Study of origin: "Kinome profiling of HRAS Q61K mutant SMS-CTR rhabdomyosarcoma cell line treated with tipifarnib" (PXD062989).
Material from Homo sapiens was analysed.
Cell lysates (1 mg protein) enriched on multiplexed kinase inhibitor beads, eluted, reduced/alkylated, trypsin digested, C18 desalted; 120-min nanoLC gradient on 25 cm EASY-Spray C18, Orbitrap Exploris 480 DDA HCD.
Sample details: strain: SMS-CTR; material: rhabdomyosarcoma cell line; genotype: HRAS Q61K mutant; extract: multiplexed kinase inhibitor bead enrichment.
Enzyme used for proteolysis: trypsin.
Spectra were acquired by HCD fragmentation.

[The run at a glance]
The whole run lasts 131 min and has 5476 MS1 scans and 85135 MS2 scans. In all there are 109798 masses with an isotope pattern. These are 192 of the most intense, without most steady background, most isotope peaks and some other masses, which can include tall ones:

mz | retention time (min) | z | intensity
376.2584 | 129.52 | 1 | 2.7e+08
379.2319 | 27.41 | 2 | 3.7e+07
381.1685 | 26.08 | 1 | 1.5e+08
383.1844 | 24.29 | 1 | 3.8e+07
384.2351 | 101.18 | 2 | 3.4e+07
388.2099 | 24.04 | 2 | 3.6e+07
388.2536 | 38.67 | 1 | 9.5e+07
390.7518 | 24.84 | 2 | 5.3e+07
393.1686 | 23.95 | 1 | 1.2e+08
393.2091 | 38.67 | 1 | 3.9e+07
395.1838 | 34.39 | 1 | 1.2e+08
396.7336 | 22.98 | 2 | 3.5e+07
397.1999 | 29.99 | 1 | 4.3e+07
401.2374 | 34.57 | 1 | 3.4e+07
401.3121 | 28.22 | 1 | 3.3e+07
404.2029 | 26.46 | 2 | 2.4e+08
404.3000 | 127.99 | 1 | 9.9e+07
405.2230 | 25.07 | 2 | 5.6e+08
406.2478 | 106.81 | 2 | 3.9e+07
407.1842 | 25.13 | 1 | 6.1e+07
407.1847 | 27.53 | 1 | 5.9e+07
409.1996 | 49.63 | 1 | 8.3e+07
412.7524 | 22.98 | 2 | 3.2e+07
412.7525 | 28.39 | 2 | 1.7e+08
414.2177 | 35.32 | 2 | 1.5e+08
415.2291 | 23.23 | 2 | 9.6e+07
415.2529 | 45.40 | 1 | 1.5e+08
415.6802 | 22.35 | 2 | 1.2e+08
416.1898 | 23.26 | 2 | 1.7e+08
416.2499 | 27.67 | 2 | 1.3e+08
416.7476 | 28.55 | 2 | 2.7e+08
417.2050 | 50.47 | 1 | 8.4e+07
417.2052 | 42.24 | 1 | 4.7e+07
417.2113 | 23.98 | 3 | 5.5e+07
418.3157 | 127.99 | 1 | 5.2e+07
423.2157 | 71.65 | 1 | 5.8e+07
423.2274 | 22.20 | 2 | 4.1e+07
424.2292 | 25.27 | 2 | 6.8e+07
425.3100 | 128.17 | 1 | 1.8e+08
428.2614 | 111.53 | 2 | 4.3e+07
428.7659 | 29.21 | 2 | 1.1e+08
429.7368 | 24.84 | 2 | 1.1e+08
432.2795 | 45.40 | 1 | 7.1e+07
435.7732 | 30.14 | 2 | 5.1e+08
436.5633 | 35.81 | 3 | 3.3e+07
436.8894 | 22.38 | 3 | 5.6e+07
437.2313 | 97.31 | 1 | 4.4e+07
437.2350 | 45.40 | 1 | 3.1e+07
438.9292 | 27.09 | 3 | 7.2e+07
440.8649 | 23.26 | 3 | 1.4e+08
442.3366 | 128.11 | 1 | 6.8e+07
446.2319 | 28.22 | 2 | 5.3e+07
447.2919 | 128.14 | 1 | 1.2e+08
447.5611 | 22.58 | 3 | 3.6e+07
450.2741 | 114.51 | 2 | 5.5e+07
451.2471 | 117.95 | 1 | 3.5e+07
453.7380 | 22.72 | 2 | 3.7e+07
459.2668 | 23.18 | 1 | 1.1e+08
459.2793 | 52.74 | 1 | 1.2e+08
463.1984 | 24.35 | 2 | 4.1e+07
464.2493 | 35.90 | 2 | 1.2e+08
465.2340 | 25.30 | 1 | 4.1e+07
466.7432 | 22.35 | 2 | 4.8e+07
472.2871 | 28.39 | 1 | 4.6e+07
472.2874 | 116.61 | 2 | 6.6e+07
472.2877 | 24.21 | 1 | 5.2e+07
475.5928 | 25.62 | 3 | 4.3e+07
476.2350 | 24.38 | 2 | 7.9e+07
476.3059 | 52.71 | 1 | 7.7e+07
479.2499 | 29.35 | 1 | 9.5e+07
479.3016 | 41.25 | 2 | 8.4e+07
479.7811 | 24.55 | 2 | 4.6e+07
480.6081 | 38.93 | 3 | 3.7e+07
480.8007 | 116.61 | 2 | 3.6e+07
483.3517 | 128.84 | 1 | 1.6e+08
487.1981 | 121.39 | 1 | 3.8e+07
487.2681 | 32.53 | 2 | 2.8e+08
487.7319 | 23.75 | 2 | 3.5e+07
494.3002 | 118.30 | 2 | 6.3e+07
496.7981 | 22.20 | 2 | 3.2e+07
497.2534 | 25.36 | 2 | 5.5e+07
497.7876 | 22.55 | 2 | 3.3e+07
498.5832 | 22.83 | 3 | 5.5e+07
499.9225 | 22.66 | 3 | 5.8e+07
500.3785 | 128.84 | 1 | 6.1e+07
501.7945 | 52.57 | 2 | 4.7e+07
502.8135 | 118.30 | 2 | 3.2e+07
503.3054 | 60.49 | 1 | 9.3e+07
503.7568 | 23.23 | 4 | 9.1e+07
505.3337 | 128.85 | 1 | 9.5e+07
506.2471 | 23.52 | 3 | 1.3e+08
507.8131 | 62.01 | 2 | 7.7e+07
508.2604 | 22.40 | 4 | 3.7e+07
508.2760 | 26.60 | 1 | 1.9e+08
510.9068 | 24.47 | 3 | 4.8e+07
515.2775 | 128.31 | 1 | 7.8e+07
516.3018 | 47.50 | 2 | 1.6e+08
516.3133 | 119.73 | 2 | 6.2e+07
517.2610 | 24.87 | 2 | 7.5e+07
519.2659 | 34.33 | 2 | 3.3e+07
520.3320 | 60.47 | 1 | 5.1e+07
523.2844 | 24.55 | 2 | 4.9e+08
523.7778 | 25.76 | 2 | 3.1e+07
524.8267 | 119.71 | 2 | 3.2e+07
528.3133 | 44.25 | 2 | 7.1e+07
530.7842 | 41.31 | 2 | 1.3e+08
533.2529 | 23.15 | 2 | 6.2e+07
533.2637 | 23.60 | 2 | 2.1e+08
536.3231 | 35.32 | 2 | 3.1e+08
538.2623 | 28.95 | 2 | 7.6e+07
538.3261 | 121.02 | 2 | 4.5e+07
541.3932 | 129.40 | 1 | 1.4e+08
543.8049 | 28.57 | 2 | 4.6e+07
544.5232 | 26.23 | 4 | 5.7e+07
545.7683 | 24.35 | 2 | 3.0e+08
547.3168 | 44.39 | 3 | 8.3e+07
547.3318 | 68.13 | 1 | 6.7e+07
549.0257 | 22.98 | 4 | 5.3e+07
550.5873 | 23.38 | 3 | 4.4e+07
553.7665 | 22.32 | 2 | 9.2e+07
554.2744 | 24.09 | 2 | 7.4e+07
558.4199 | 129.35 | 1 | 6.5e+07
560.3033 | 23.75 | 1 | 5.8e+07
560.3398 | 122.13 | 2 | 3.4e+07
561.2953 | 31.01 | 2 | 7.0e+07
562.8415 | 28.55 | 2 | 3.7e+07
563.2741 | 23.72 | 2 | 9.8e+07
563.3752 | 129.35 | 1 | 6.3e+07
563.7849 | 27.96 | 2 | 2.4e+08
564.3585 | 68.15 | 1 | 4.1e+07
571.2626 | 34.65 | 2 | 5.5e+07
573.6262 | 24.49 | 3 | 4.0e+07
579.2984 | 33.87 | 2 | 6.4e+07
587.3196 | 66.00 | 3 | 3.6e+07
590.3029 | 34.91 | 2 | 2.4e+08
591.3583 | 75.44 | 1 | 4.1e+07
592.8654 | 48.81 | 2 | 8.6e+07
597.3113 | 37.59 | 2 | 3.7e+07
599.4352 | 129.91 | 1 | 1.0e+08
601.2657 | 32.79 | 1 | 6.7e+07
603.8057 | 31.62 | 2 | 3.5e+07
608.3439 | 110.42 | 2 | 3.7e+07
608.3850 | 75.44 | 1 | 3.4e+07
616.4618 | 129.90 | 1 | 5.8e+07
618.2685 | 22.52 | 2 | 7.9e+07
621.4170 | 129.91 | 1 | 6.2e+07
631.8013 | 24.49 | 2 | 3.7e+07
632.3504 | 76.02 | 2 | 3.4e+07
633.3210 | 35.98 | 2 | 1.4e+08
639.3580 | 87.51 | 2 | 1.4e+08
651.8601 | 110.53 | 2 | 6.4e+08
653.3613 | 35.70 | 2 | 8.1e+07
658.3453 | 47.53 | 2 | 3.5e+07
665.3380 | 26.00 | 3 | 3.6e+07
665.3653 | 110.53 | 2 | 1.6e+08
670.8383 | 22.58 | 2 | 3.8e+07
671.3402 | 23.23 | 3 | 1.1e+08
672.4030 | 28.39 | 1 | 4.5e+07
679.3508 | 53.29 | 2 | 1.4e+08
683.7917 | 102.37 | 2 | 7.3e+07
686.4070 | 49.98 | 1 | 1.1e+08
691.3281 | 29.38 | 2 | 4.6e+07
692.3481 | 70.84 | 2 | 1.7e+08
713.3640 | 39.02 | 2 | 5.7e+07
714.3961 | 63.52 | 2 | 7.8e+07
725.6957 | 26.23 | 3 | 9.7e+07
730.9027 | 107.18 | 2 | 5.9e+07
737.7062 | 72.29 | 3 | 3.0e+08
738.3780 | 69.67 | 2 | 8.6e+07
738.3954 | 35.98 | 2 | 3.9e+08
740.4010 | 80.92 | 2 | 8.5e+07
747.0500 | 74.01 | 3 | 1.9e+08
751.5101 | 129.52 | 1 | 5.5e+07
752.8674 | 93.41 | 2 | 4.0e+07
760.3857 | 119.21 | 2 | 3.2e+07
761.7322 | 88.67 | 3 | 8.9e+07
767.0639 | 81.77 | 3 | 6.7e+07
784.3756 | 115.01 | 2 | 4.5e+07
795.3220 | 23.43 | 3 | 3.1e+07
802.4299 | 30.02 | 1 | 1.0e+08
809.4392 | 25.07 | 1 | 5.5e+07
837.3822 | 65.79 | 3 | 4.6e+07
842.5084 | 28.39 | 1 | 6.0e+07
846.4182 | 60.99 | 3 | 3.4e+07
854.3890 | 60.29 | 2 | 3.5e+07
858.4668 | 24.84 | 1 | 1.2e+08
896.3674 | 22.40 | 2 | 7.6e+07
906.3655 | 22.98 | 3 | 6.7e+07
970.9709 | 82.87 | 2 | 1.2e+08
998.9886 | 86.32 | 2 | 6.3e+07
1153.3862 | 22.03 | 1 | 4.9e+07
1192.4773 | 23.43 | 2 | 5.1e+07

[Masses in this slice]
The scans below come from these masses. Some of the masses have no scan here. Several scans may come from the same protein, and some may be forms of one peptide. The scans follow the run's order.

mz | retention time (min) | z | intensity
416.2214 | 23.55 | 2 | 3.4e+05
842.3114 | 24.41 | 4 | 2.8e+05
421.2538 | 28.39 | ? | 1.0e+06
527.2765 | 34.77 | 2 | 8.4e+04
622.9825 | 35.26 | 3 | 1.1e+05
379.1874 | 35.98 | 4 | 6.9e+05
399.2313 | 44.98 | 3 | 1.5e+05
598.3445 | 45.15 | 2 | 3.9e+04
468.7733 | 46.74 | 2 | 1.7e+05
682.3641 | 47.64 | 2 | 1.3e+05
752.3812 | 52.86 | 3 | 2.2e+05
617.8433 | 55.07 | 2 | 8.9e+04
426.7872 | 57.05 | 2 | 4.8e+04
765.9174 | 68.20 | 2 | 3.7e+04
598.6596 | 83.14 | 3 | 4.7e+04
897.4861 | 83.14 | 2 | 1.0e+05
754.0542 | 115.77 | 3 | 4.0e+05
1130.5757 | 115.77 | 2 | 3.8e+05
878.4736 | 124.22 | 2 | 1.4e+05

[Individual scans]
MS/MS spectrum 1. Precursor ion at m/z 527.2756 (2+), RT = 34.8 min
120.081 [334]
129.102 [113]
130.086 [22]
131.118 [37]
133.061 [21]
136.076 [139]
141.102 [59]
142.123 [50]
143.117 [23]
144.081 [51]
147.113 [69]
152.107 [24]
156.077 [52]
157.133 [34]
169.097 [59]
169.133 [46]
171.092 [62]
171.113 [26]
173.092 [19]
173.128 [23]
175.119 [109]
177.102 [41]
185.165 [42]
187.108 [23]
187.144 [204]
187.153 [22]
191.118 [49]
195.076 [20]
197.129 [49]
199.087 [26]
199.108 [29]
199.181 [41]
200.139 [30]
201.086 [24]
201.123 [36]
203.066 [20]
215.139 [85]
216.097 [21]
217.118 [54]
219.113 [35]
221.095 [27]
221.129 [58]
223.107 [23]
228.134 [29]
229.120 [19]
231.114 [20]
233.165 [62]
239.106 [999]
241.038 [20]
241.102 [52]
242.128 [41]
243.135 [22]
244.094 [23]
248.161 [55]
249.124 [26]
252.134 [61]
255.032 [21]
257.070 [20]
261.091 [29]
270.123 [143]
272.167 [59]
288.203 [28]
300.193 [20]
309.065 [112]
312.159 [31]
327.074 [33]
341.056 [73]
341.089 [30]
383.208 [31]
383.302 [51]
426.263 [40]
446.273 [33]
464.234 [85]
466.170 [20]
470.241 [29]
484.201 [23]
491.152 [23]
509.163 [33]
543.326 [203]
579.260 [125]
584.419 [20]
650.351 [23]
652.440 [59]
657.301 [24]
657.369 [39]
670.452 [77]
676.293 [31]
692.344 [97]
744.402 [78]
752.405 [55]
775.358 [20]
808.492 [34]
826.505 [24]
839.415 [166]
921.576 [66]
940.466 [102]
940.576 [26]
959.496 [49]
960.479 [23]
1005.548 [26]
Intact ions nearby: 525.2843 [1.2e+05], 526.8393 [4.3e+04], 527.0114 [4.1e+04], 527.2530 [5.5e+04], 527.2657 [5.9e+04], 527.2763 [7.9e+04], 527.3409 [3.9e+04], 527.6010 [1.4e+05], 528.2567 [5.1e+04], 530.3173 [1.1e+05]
Proposed peptide: ITFIDSETK
Conf.: 99%
Assignments: 120.081 imm F; 187.144 a2; 839.415 y7; 579.260 y5; 129.102 y1-H2O; 940.466 y8; 692.344 y6; 464.234 y4; 215.139 b2; 147.113 y1; 248.161 y2; 197.129 b2-H2O; 130.086 y1-NH3

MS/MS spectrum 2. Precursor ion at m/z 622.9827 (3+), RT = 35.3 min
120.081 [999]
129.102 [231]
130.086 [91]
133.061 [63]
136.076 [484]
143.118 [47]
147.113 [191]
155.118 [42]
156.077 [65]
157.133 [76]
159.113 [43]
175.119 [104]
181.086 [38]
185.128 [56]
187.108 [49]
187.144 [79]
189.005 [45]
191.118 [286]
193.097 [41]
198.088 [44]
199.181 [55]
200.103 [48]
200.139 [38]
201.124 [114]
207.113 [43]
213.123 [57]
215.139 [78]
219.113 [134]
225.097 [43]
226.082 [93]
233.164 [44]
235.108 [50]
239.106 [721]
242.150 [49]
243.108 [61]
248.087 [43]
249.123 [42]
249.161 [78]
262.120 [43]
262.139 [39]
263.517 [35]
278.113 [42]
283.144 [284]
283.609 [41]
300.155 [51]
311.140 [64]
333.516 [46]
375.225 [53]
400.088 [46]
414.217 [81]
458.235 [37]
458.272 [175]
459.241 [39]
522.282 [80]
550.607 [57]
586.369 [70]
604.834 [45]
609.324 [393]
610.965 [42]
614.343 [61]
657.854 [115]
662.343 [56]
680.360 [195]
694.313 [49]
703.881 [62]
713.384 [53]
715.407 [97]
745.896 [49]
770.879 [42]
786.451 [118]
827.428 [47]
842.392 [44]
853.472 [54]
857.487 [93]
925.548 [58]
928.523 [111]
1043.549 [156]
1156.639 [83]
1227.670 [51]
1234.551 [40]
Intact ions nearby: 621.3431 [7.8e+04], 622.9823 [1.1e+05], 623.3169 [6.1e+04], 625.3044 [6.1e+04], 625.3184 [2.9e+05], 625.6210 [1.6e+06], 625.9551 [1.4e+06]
Proposed peptide: FYNQSAIDAAAEKPSVR
Conf.: 99%
Assignments: 120.081 imm F; 136.076 imm Y; 283.144 a2; 458.272 y4; 1043.549 y10; 786.451 y7; 657.854 y13^2; 928.523 y9; 175.119 y1; 715.407 y6; 857.487 y8; 1156.639 y11; 522.282 y10^2; 586.369 y5; 311.140 b2; 614.343 y12^2; 1227.670 y12; 300.155 internal AID

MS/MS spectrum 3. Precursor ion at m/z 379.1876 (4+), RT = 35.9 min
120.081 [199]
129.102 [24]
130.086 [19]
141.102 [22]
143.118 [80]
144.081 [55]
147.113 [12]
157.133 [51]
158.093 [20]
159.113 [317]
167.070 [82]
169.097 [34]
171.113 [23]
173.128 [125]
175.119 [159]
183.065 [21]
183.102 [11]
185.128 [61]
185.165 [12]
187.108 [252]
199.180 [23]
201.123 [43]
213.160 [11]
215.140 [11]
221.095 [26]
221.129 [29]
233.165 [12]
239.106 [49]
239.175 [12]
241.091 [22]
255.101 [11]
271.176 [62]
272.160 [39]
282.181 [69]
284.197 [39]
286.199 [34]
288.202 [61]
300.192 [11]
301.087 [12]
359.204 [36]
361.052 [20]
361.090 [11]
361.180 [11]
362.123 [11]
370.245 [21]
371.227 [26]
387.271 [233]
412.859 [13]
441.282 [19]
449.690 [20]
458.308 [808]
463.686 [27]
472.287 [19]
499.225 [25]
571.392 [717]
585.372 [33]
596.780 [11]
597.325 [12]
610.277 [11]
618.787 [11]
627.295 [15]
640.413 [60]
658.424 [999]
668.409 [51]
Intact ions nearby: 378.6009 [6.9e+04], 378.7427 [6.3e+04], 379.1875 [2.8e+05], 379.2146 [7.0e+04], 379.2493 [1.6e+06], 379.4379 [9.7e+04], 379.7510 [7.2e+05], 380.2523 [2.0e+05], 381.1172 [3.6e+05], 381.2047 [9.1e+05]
Proposed peptide: none found

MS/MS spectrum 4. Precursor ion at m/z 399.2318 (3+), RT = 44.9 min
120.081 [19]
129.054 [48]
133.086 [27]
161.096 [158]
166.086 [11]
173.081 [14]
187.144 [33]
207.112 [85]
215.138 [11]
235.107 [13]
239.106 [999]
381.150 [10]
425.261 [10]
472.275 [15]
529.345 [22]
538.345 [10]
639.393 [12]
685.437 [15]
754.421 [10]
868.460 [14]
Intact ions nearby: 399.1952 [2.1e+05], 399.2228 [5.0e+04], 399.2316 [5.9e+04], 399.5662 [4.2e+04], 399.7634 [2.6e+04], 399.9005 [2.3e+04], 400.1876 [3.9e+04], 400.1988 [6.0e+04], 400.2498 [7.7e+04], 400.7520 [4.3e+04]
Proposed peptide: LTLNDTLLHR
Conf.: 90%
Assignments: 187.144 a2; 868.460 y7; 639.393 y5; 215.138 b2; 754.421 y6; 425.261 y3; 538.345 y4

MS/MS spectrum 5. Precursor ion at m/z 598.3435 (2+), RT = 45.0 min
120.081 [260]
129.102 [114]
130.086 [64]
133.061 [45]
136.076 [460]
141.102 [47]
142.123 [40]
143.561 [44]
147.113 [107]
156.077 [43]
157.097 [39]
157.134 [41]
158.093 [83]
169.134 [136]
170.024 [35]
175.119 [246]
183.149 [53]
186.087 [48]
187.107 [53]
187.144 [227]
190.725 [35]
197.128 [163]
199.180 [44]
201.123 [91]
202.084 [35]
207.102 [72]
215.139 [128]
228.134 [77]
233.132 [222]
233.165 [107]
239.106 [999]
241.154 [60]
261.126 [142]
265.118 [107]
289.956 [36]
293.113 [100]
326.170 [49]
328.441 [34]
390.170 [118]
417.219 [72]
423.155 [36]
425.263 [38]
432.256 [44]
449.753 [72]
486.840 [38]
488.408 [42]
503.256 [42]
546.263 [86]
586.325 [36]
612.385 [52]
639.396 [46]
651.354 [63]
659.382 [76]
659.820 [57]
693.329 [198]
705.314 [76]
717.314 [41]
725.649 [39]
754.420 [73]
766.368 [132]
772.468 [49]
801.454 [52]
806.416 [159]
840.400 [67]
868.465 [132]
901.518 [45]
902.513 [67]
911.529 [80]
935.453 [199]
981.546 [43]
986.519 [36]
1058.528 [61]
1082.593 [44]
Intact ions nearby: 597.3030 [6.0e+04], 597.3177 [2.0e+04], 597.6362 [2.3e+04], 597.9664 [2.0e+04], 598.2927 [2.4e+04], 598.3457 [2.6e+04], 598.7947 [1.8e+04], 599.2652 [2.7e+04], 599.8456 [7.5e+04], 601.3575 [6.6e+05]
The same neutral mass as scan 4, in a different charge state and at about the same time. Shared peaks include that scan's b2, y3, y5, y6 and y7.
Proposed peptide: LTLNDTLLHR
Conf.: 99%
Assignments: 175.119 y1; 187.144 a2; 197.128 b2-H2O; 868.465 y7; 215.139 b2; 158.093 y1-NH3; 754.420 y6; 639.396 y5; 1082.593 y9; 981.546 y8; 425.263 y3

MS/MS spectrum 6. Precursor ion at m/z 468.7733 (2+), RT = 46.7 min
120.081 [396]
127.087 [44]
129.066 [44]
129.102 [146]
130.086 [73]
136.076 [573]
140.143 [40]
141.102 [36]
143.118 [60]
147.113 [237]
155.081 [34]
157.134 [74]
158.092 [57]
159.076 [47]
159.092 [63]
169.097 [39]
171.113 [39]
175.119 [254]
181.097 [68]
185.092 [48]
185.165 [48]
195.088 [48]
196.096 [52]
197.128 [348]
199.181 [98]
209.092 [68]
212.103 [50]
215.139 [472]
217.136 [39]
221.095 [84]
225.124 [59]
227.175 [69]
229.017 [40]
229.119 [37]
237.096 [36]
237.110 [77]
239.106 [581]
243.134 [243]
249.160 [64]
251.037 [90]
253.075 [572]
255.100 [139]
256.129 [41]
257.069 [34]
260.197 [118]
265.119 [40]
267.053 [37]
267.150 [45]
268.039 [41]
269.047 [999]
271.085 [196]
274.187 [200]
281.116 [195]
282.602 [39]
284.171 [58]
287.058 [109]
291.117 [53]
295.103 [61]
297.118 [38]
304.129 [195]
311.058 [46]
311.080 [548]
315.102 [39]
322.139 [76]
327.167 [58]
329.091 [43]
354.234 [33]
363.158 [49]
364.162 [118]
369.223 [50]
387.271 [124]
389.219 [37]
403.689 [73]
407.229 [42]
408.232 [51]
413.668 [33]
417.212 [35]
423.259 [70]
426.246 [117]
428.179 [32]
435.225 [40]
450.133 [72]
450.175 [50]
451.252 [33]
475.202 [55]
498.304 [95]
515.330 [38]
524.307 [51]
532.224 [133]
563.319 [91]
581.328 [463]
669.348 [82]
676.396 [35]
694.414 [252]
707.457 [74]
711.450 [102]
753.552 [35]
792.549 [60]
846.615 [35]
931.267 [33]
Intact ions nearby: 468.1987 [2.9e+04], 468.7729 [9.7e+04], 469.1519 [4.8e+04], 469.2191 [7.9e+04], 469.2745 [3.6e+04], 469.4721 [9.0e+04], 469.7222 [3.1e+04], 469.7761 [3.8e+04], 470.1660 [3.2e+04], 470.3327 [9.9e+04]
Proposed peptide: ELLGTYIK
Conf.: 99%
Assignments: 136.076 imm Y; 215.139 a2; 581.328 y5; 694.414 y6; 243.134 b2; 147.113 y1; 304.129 internal GTY-H2O; 129.102 y1-H2O; 260.197 y2; 563.319 y5-H2O; 322.139 internal GTY; 130.086 y1-NH3; 423.259 y3; 225.124 b2-H2O; 524.307 y4; 435.225 internal LGTY; 676.396 y6-H2O

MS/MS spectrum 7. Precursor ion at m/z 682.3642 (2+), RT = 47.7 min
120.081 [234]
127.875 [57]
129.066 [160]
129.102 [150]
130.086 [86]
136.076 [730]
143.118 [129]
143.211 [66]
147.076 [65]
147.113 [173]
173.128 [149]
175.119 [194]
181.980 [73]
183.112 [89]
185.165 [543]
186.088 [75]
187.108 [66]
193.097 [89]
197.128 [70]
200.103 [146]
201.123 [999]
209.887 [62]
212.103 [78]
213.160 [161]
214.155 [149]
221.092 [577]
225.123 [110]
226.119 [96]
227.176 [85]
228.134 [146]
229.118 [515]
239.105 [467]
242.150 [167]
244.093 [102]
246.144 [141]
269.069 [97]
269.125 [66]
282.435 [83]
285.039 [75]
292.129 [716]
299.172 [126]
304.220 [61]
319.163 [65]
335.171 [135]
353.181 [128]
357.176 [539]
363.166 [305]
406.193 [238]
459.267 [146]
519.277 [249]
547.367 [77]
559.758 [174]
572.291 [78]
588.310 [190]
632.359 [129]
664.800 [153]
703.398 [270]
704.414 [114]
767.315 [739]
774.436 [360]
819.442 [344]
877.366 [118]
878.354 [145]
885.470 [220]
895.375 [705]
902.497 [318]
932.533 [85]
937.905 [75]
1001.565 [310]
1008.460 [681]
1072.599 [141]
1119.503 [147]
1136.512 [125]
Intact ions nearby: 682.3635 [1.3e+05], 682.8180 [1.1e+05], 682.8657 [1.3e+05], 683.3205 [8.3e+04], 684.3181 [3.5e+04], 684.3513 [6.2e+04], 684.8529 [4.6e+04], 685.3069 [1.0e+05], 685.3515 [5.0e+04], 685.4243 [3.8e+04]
Proposed peptide: YGAAVQAAILSGDK
Conf.: 99%
Assignments: 136.076 imm Y; 292.129 b3; 221.092 b2; 774.436 y8; 902.497 y9; 1001.565 y10; 363.166 b4; 703.398 y7; 519.277 y5; 406.193 y4; 885.470 y9-NH3; 147.113 y1; 242.150 internal AAV; 129.102 y1-H2O; 200.103 internal GAA; 1072.599 y11; 335.171 a4; 632.359 y6; 299.172 internal AVQ; 193.097 a2; 130.086 y1-NH3; 319.163 y3

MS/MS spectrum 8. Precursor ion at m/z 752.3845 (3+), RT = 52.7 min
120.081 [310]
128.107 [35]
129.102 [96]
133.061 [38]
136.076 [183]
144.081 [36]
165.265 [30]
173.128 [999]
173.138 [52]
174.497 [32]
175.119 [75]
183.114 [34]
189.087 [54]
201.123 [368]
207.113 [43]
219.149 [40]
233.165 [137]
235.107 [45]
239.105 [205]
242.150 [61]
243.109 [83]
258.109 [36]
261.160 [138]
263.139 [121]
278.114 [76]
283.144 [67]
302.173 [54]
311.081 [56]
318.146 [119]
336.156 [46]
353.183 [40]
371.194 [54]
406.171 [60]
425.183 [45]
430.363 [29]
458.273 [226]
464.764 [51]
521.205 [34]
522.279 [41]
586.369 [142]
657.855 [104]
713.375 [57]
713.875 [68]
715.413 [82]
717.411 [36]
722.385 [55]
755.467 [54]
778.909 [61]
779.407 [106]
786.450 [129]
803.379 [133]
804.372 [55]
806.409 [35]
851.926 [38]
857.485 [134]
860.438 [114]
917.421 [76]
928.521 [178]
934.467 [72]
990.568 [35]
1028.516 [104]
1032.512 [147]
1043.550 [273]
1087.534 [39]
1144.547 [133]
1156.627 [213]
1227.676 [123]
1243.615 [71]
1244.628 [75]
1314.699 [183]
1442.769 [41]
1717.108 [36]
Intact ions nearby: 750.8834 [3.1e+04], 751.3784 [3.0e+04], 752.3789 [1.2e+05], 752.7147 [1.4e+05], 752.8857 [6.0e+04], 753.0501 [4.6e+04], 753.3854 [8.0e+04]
Compared with scan 2, this peptide measures about 388.21 Da heavier. Recurring here: scan 2's y7, y8, y9, y10, y10^2, y11, y12 and y13^2.
Proposed peptide: TVTSFYNQSAIDAAAEKPSVR
Conf.: 99%
Assignments: 173.128 a2; 201.123 b2; 120.081 imm F; 1043.550 y10; 458.273 y4; 1156.627 y11; 1314.699 y13; 136.076 imm Y; 928.521 y9; 1032.512 b20-NH3^2; 586.369 y5; 857.485 y8; 786.450 y7; 1227.676 y12; 318.146 internal TSF-H2O; 860.438 y16^2; 779.407 y15^2 iso1; 657.855 y13^2; 243.109 internal NQ; 715.413 y6; 278.114 internal YN; 175.119 y1; 713.875 y14-NH3^2 iso1; 778.909 y15^2; 406.171 internal YNQ; 713.375 y14-NH3^2; 189.087 internal TS; 371.194 b4-H2O; 302.173 b3; 464.764 y9^2; 336.156 internal TSF; 235.107 internal SF; 425.183 internal FYN; 207.113 internal SF-CO; 522.279 y10^2; 1442.769 y14; 851.926 y16-NH3^2; 258.109 internal DAA; 183.114 b2-H2O

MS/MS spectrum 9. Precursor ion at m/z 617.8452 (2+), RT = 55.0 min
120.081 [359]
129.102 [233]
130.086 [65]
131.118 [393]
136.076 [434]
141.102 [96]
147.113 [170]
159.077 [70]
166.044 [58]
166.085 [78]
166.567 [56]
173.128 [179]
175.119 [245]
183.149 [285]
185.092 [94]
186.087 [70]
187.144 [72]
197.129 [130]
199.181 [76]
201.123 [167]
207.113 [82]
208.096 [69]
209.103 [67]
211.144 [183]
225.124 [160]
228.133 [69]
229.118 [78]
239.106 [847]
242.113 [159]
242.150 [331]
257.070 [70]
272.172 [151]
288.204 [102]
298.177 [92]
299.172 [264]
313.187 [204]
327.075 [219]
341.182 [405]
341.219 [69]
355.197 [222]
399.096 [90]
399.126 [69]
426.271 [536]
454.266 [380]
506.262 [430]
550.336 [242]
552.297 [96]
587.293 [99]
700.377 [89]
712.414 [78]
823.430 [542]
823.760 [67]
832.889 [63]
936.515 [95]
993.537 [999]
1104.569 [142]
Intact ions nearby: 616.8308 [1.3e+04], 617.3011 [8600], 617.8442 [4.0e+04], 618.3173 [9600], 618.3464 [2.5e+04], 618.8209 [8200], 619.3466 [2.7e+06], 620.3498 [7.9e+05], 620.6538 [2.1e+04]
Proposed peptide: LQGIGTDVYLR
Conf.: 99%
Assignments: 993.537 y9; 823.430 y7; 136.076 imm Y; 242.150 b2; 299.172 b3; 175.119 y1; 550.336 y4; 225.124 b2-NH3; 1104.569 y10-NH3; 288.204 y2; 552.297 y10-H2O^2; 936.515 y8; 228.133 internal GIG

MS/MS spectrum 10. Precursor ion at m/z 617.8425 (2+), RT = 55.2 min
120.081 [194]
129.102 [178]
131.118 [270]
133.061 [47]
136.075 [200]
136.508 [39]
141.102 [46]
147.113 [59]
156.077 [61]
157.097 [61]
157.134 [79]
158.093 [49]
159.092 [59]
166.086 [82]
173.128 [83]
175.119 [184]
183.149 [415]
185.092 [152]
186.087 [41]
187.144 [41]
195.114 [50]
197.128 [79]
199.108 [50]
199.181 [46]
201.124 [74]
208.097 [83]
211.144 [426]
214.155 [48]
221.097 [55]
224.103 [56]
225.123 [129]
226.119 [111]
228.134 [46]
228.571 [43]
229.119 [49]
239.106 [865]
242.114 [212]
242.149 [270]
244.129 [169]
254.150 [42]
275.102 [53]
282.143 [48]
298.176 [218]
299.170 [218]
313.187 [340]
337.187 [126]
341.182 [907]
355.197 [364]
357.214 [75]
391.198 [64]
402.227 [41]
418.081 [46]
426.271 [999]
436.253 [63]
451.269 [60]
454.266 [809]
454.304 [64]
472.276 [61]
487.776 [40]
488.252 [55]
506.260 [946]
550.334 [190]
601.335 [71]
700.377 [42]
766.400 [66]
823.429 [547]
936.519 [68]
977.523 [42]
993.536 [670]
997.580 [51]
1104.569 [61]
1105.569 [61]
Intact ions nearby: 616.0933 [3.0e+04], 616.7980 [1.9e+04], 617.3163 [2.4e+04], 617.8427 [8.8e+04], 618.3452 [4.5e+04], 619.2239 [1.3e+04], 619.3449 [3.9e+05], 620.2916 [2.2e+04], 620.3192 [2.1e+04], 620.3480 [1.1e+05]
Same precursor as scan 9 and at about the same time. Recurring here: scan 9's b2, b3, y1, y4, y7, y8 and y9.
Proposed peptide: LQGIGTDVYLR
Conf.: 99%
Assignments: 993.536 y9; 823.429 y7; 242.149 b2; 299.170 b3; 136.075 imm Y; 550.334 y4; 175.119 y1; 225.123 b2-NH3; 936.519 y8; 766.400 y6; 1105.569 y10-NH3 iso1; 1104.569 y10-NH3; 451.269 y3; 158.093 y1-NH3; 214.155 a2; 282.143 b3-NH3; 228.134 internal GIG

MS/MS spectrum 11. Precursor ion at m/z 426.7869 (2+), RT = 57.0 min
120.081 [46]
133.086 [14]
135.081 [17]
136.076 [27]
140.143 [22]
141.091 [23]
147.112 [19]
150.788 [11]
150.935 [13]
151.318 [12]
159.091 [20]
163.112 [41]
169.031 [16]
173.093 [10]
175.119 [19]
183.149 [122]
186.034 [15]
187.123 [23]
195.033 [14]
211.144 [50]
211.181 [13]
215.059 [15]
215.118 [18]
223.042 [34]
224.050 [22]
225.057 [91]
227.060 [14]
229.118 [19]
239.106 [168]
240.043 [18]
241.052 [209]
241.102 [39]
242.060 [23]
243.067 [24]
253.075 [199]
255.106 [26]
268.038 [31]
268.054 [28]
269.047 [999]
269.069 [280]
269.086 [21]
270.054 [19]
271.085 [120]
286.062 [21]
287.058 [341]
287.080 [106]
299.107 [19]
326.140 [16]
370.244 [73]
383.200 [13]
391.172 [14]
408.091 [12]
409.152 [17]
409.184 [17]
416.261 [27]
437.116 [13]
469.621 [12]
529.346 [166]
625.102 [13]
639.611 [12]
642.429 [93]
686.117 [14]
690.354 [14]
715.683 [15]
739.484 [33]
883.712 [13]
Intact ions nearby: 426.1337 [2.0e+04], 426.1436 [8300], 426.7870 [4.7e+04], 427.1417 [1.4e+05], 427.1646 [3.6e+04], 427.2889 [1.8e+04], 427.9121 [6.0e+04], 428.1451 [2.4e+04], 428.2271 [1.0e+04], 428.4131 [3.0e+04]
Proposed peptide: LPILLQR
Conf.: 90%
Assignments: 529.346 y4; 183.149 a2; 642.429 y5; 370.244 y6^2; 211.144 b2; 739.484 y6; 416.261 y3; 175.119 y1

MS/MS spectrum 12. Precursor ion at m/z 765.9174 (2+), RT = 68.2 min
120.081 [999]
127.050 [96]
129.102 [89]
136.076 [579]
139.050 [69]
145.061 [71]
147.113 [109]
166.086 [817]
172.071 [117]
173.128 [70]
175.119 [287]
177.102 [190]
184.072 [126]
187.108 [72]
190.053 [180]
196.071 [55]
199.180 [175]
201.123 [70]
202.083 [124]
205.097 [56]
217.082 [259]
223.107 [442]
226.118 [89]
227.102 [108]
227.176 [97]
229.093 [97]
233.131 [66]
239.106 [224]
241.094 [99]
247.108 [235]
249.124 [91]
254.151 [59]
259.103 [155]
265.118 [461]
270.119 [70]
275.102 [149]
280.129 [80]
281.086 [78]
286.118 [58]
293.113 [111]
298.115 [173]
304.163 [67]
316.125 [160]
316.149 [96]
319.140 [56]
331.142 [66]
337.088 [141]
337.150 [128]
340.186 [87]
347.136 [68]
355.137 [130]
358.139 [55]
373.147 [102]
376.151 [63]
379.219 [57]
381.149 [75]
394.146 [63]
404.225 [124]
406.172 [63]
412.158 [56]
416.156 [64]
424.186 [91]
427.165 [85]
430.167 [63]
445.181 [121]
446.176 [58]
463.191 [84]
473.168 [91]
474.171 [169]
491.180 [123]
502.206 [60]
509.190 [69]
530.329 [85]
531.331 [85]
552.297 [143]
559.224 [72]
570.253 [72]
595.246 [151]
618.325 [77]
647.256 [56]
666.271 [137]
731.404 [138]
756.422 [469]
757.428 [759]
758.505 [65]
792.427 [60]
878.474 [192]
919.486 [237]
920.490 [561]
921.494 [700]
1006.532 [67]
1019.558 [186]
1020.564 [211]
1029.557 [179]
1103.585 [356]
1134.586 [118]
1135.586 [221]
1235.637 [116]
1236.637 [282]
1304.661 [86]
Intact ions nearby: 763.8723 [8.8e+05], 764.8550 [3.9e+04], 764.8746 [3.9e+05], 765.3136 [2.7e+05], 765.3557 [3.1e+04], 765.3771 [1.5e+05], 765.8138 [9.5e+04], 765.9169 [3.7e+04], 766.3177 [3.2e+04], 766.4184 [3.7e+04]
Proposed peptide: LLSNPQFIVDGATR
Conf.: 95%
Assignments: 120.081 imm F; 1103.585 y10; 175.119 y1; 878.474 y8; 199.180 a2; 552.297 y10^2; 731.404 y7; 404.225 y4; 227.176 b2; 1304.661 y12; 618.325 y6; 1006.532 y9

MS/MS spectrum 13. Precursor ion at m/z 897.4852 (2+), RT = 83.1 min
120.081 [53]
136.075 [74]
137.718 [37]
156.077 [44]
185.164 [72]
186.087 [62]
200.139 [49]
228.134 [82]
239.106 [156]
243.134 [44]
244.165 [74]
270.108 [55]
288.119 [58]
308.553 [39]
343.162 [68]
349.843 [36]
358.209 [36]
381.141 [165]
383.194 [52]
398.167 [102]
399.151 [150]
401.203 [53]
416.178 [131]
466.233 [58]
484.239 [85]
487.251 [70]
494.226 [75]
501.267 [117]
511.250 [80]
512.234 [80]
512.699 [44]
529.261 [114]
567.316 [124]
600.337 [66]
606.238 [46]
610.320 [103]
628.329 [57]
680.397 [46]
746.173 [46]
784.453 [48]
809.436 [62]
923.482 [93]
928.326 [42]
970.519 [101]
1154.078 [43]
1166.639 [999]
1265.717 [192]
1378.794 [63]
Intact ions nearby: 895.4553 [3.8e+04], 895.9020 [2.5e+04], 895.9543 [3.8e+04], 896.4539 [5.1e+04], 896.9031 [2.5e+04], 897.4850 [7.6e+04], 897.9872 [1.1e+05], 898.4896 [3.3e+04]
Proposed peptide: QGTEIVPVGEALLENPK
Conf.: 99%
Assignments: 1166.639 y11; 1265.717 y12; 399.151 b4-NH3; 416.178 b4; 567.316 internal PVGEAL; 501.267 a5; 529.261 b5; 610.320 b6-H2O; 398.167 b4-H2O; 970.519 y9; 511.250 b5-H2O; 512.234 b5-NH3; 244.165 y2; 487.251 y4; 600.337 y5; 1378.794 y13; 186.087 b2; 288.119 internal GTE; 628.329 b6; 270.108 b3-NH3; 401.203 internal GTEI; 383.194 internal PVGE; 784.453 y7; 243.134 internal EI; 358.209 y3

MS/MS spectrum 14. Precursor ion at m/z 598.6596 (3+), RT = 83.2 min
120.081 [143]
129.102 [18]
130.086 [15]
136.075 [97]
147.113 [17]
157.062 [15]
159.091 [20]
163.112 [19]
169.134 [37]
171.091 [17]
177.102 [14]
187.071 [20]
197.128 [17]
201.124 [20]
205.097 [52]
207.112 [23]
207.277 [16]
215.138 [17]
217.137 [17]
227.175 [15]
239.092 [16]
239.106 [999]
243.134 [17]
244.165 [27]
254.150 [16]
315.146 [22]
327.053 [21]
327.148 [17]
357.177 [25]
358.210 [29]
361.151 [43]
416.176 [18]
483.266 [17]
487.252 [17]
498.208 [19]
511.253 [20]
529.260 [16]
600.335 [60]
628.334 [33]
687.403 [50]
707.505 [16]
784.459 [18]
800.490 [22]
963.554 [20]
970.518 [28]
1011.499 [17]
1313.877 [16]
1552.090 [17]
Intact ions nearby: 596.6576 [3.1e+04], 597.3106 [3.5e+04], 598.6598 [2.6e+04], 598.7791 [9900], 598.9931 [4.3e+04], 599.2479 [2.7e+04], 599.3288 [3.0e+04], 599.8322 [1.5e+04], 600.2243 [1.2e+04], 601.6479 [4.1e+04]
The same neutral mass as scan 13, at another charge and at about the same time. Recurring here: that scan's b5, b6, y2, y3, y4, y5, y7 and y9.
Proposed peptide: QGTEIVPVGEALLENPK
Conf.: 90%
Assignments: 600.335 y5; 628.334 b6; 358.210 y3; 970.518 y9; 244.165 y2; 511.253 b5-H2O; 129.102 y1-H2O; 416.176 b4; 784.459 y7; 147.113 y1; 171.091 y3-NH3^2; 487.252 y4; 529.260 b5; 130.086 y1-NH3

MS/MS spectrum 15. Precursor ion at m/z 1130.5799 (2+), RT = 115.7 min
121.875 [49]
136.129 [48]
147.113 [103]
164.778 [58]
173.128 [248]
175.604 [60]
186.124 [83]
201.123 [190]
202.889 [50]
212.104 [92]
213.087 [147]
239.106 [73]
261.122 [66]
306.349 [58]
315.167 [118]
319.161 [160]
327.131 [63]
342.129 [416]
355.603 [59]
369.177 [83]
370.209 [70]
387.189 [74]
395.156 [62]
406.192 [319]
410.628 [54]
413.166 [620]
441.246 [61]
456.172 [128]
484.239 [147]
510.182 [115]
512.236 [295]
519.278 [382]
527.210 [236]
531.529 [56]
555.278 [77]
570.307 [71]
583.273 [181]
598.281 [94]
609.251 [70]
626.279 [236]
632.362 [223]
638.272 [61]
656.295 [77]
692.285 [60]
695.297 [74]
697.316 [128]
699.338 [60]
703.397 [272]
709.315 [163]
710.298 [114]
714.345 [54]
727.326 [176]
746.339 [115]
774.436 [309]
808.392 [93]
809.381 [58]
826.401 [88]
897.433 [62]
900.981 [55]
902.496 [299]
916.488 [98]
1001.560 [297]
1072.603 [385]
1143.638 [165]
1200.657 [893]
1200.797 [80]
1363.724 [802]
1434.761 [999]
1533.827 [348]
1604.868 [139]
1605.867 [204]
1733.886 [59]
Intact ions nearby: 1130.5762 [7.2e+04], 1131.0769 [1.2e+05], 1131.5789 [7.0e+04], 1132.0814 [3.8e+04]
Compared with scan 7, this peptide measures about 896.43 Da heavier. Recurring here: that scan's y4, y5, y6, y7, y8, y9, y10 and y11.
Proposed peptide: SINPDEAVAYGAAVQAAILSGDK
Conf.: 99%
Assignments: 1434.761 y15; 1200.657 y13; 1363.724 y14; 413.166 internal PDEA; 342.129 internal PDE; 1072.603 y11; 519.278 y5; 1533.827 y16; 406.192 y4; 774.436 y8; 902.496 y9; 1001.560 y10; 512.236 internal PDEAV; 703.397 y7; 173.128 a2; 632.362 y6; 1605.867 y17 iso1; 201.123 b2; 583.273 internal PDEAVA; 727.326 b7; 1143.638 y12; 709.315 b7-H2O; 319.161 y3; 213.087 internal PD; 1604.868 y17; 456.172 internal NPDE; 315.167 b3; 710.298 b7-NH3; 147.113 y1; 808.392 b8-H2O; 212.104 internal NP; 826.401 b8; 656.295 b6; 370.209 internal AAVQ; 327.131 internal NPD; 897.433 b9; 638.272 b6-H2O

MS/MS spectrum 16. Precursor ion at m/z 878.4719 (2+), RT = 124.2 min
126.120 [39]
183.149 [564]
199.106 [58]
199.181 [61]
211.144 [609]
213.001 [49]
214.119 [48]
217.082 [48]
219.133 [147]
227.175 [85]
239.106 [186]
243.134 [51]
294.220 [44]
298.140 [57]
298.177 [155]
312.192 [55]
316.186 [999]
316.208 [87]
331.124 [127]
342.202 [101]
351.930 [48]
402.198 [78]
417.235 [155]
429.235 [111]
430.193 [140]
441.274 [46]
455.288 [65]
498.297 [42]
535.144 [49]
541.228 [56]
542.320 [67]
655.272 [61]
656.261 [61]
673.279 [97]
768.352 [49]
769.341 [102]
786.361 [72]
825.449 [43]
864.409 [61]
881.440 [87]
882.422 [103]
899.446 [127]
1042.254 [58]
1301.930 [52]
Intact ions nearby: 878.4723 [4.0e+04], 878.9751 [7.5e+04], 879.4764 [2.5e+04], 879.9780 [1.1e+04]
Proposed peptide: SENVQDLLLLDVTPLS
Conf.: 99%
Assignments: 316.186 y3; 211.144 internal PL; 183.149 internal PL-CO; 417.235 y4; 298.177 y3-H2O; 219.133 y2; 430.193 b4; 331.124 b3; 899.446 b8; 429.235 internal LDVT; 882.422 b8-NH3; 769.341 b7-NH3; 342.202 internal DLL; 673.279 b6; 881.440 b8-H2O; 227.175 internal LL; 402.198 a4; 786.361 b7; 455.288 internal DLLL; 199.181 internal LL-CO; 655.272 b6-H2O; 199.106 internal TP; 541.228 b5-NH3; 312.192 internal TPL; 768.352 b7-H2O; 214.119 internal NV; 217.082 b2; 441.274 internal LLDV; 498.297 y5-H2O

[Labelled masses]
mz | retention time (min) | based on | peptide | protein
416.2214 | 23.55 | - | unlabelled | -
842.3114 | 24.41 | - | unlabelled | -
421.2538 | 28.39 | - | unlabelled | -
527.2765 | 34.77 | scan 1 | ITFIDSETK | STK35
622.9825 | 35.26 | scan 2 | FYNQSAIDAAAEKPSVR | BCKDK
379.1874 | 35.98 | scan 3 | unlabelled | -
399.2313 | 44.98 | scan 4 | LTLNDTLLHR | CAPN1
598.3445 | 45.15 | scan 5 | LTLNDTLLHR | CAPN1
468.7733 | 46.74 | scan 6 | ELLGTYIK | STK35
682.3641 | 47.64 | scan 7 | YGAAVQAAILSGDK | HSPA8
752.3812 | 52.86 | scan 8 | TVTSFYNQSAIDAAAEKPSVR | BCKDK
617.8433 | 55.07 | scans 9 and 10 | LQGIGTDVYLR | BCKDK
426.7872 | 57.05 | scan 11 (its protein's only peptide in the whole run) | LPILLQR | SPTBN5 (rests on one peptide)
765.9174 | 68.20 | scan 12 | LLSNPQFIVDGATR | CAPN1
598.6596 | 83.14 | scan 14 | QGTEIVPVGEALLENPK | STK35 (or a close relative)
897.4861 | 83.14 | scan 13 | QGTEIVPVGEALLENPK | STK35 (or a close relative)
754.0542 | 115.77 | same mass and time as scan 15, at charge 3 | SINPDEAVAYGAAVQAAILSGDK | HSPA8
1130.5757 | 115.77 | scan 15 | SINPDEAVAYGAAVQAAILSGDK | HSPA8
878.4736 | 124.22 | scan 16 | SENVQDLLLLDVTPLS | HSPA8 (or a close relative)

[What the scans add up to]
- Scans 1, 6, 13 and 14: 3 peptides of Serine/threonine-protein kinase 35 (STK35, Q8TDR2). These scans cover residues 451-459 and 461-485 of its 534 residues. 1 of the peptides could also come from a close relative.
- Scans 2, 8, 9 and 10: 3 peptides of Branched-chain alpha-ketoacid dehydrogenase kinase (BCKDK, O14874). These scans cover residues 49-69 and 389-399 of its 412 residues.
- Scans 4, 5 and 12: 2 peptides of Calpain-1 catalytic subunit (CAPN1, P07384). These scans cover residues 91-104 and 124-133 of its 714 residues.
- Scans 7, 15 and 16: 3 peptides of Heat shock cognate 71 kDa protein (HSPA8, P11142). These scans cover residues 362-400 of its 646 residues. 1 of the peptides could also come from a close relative.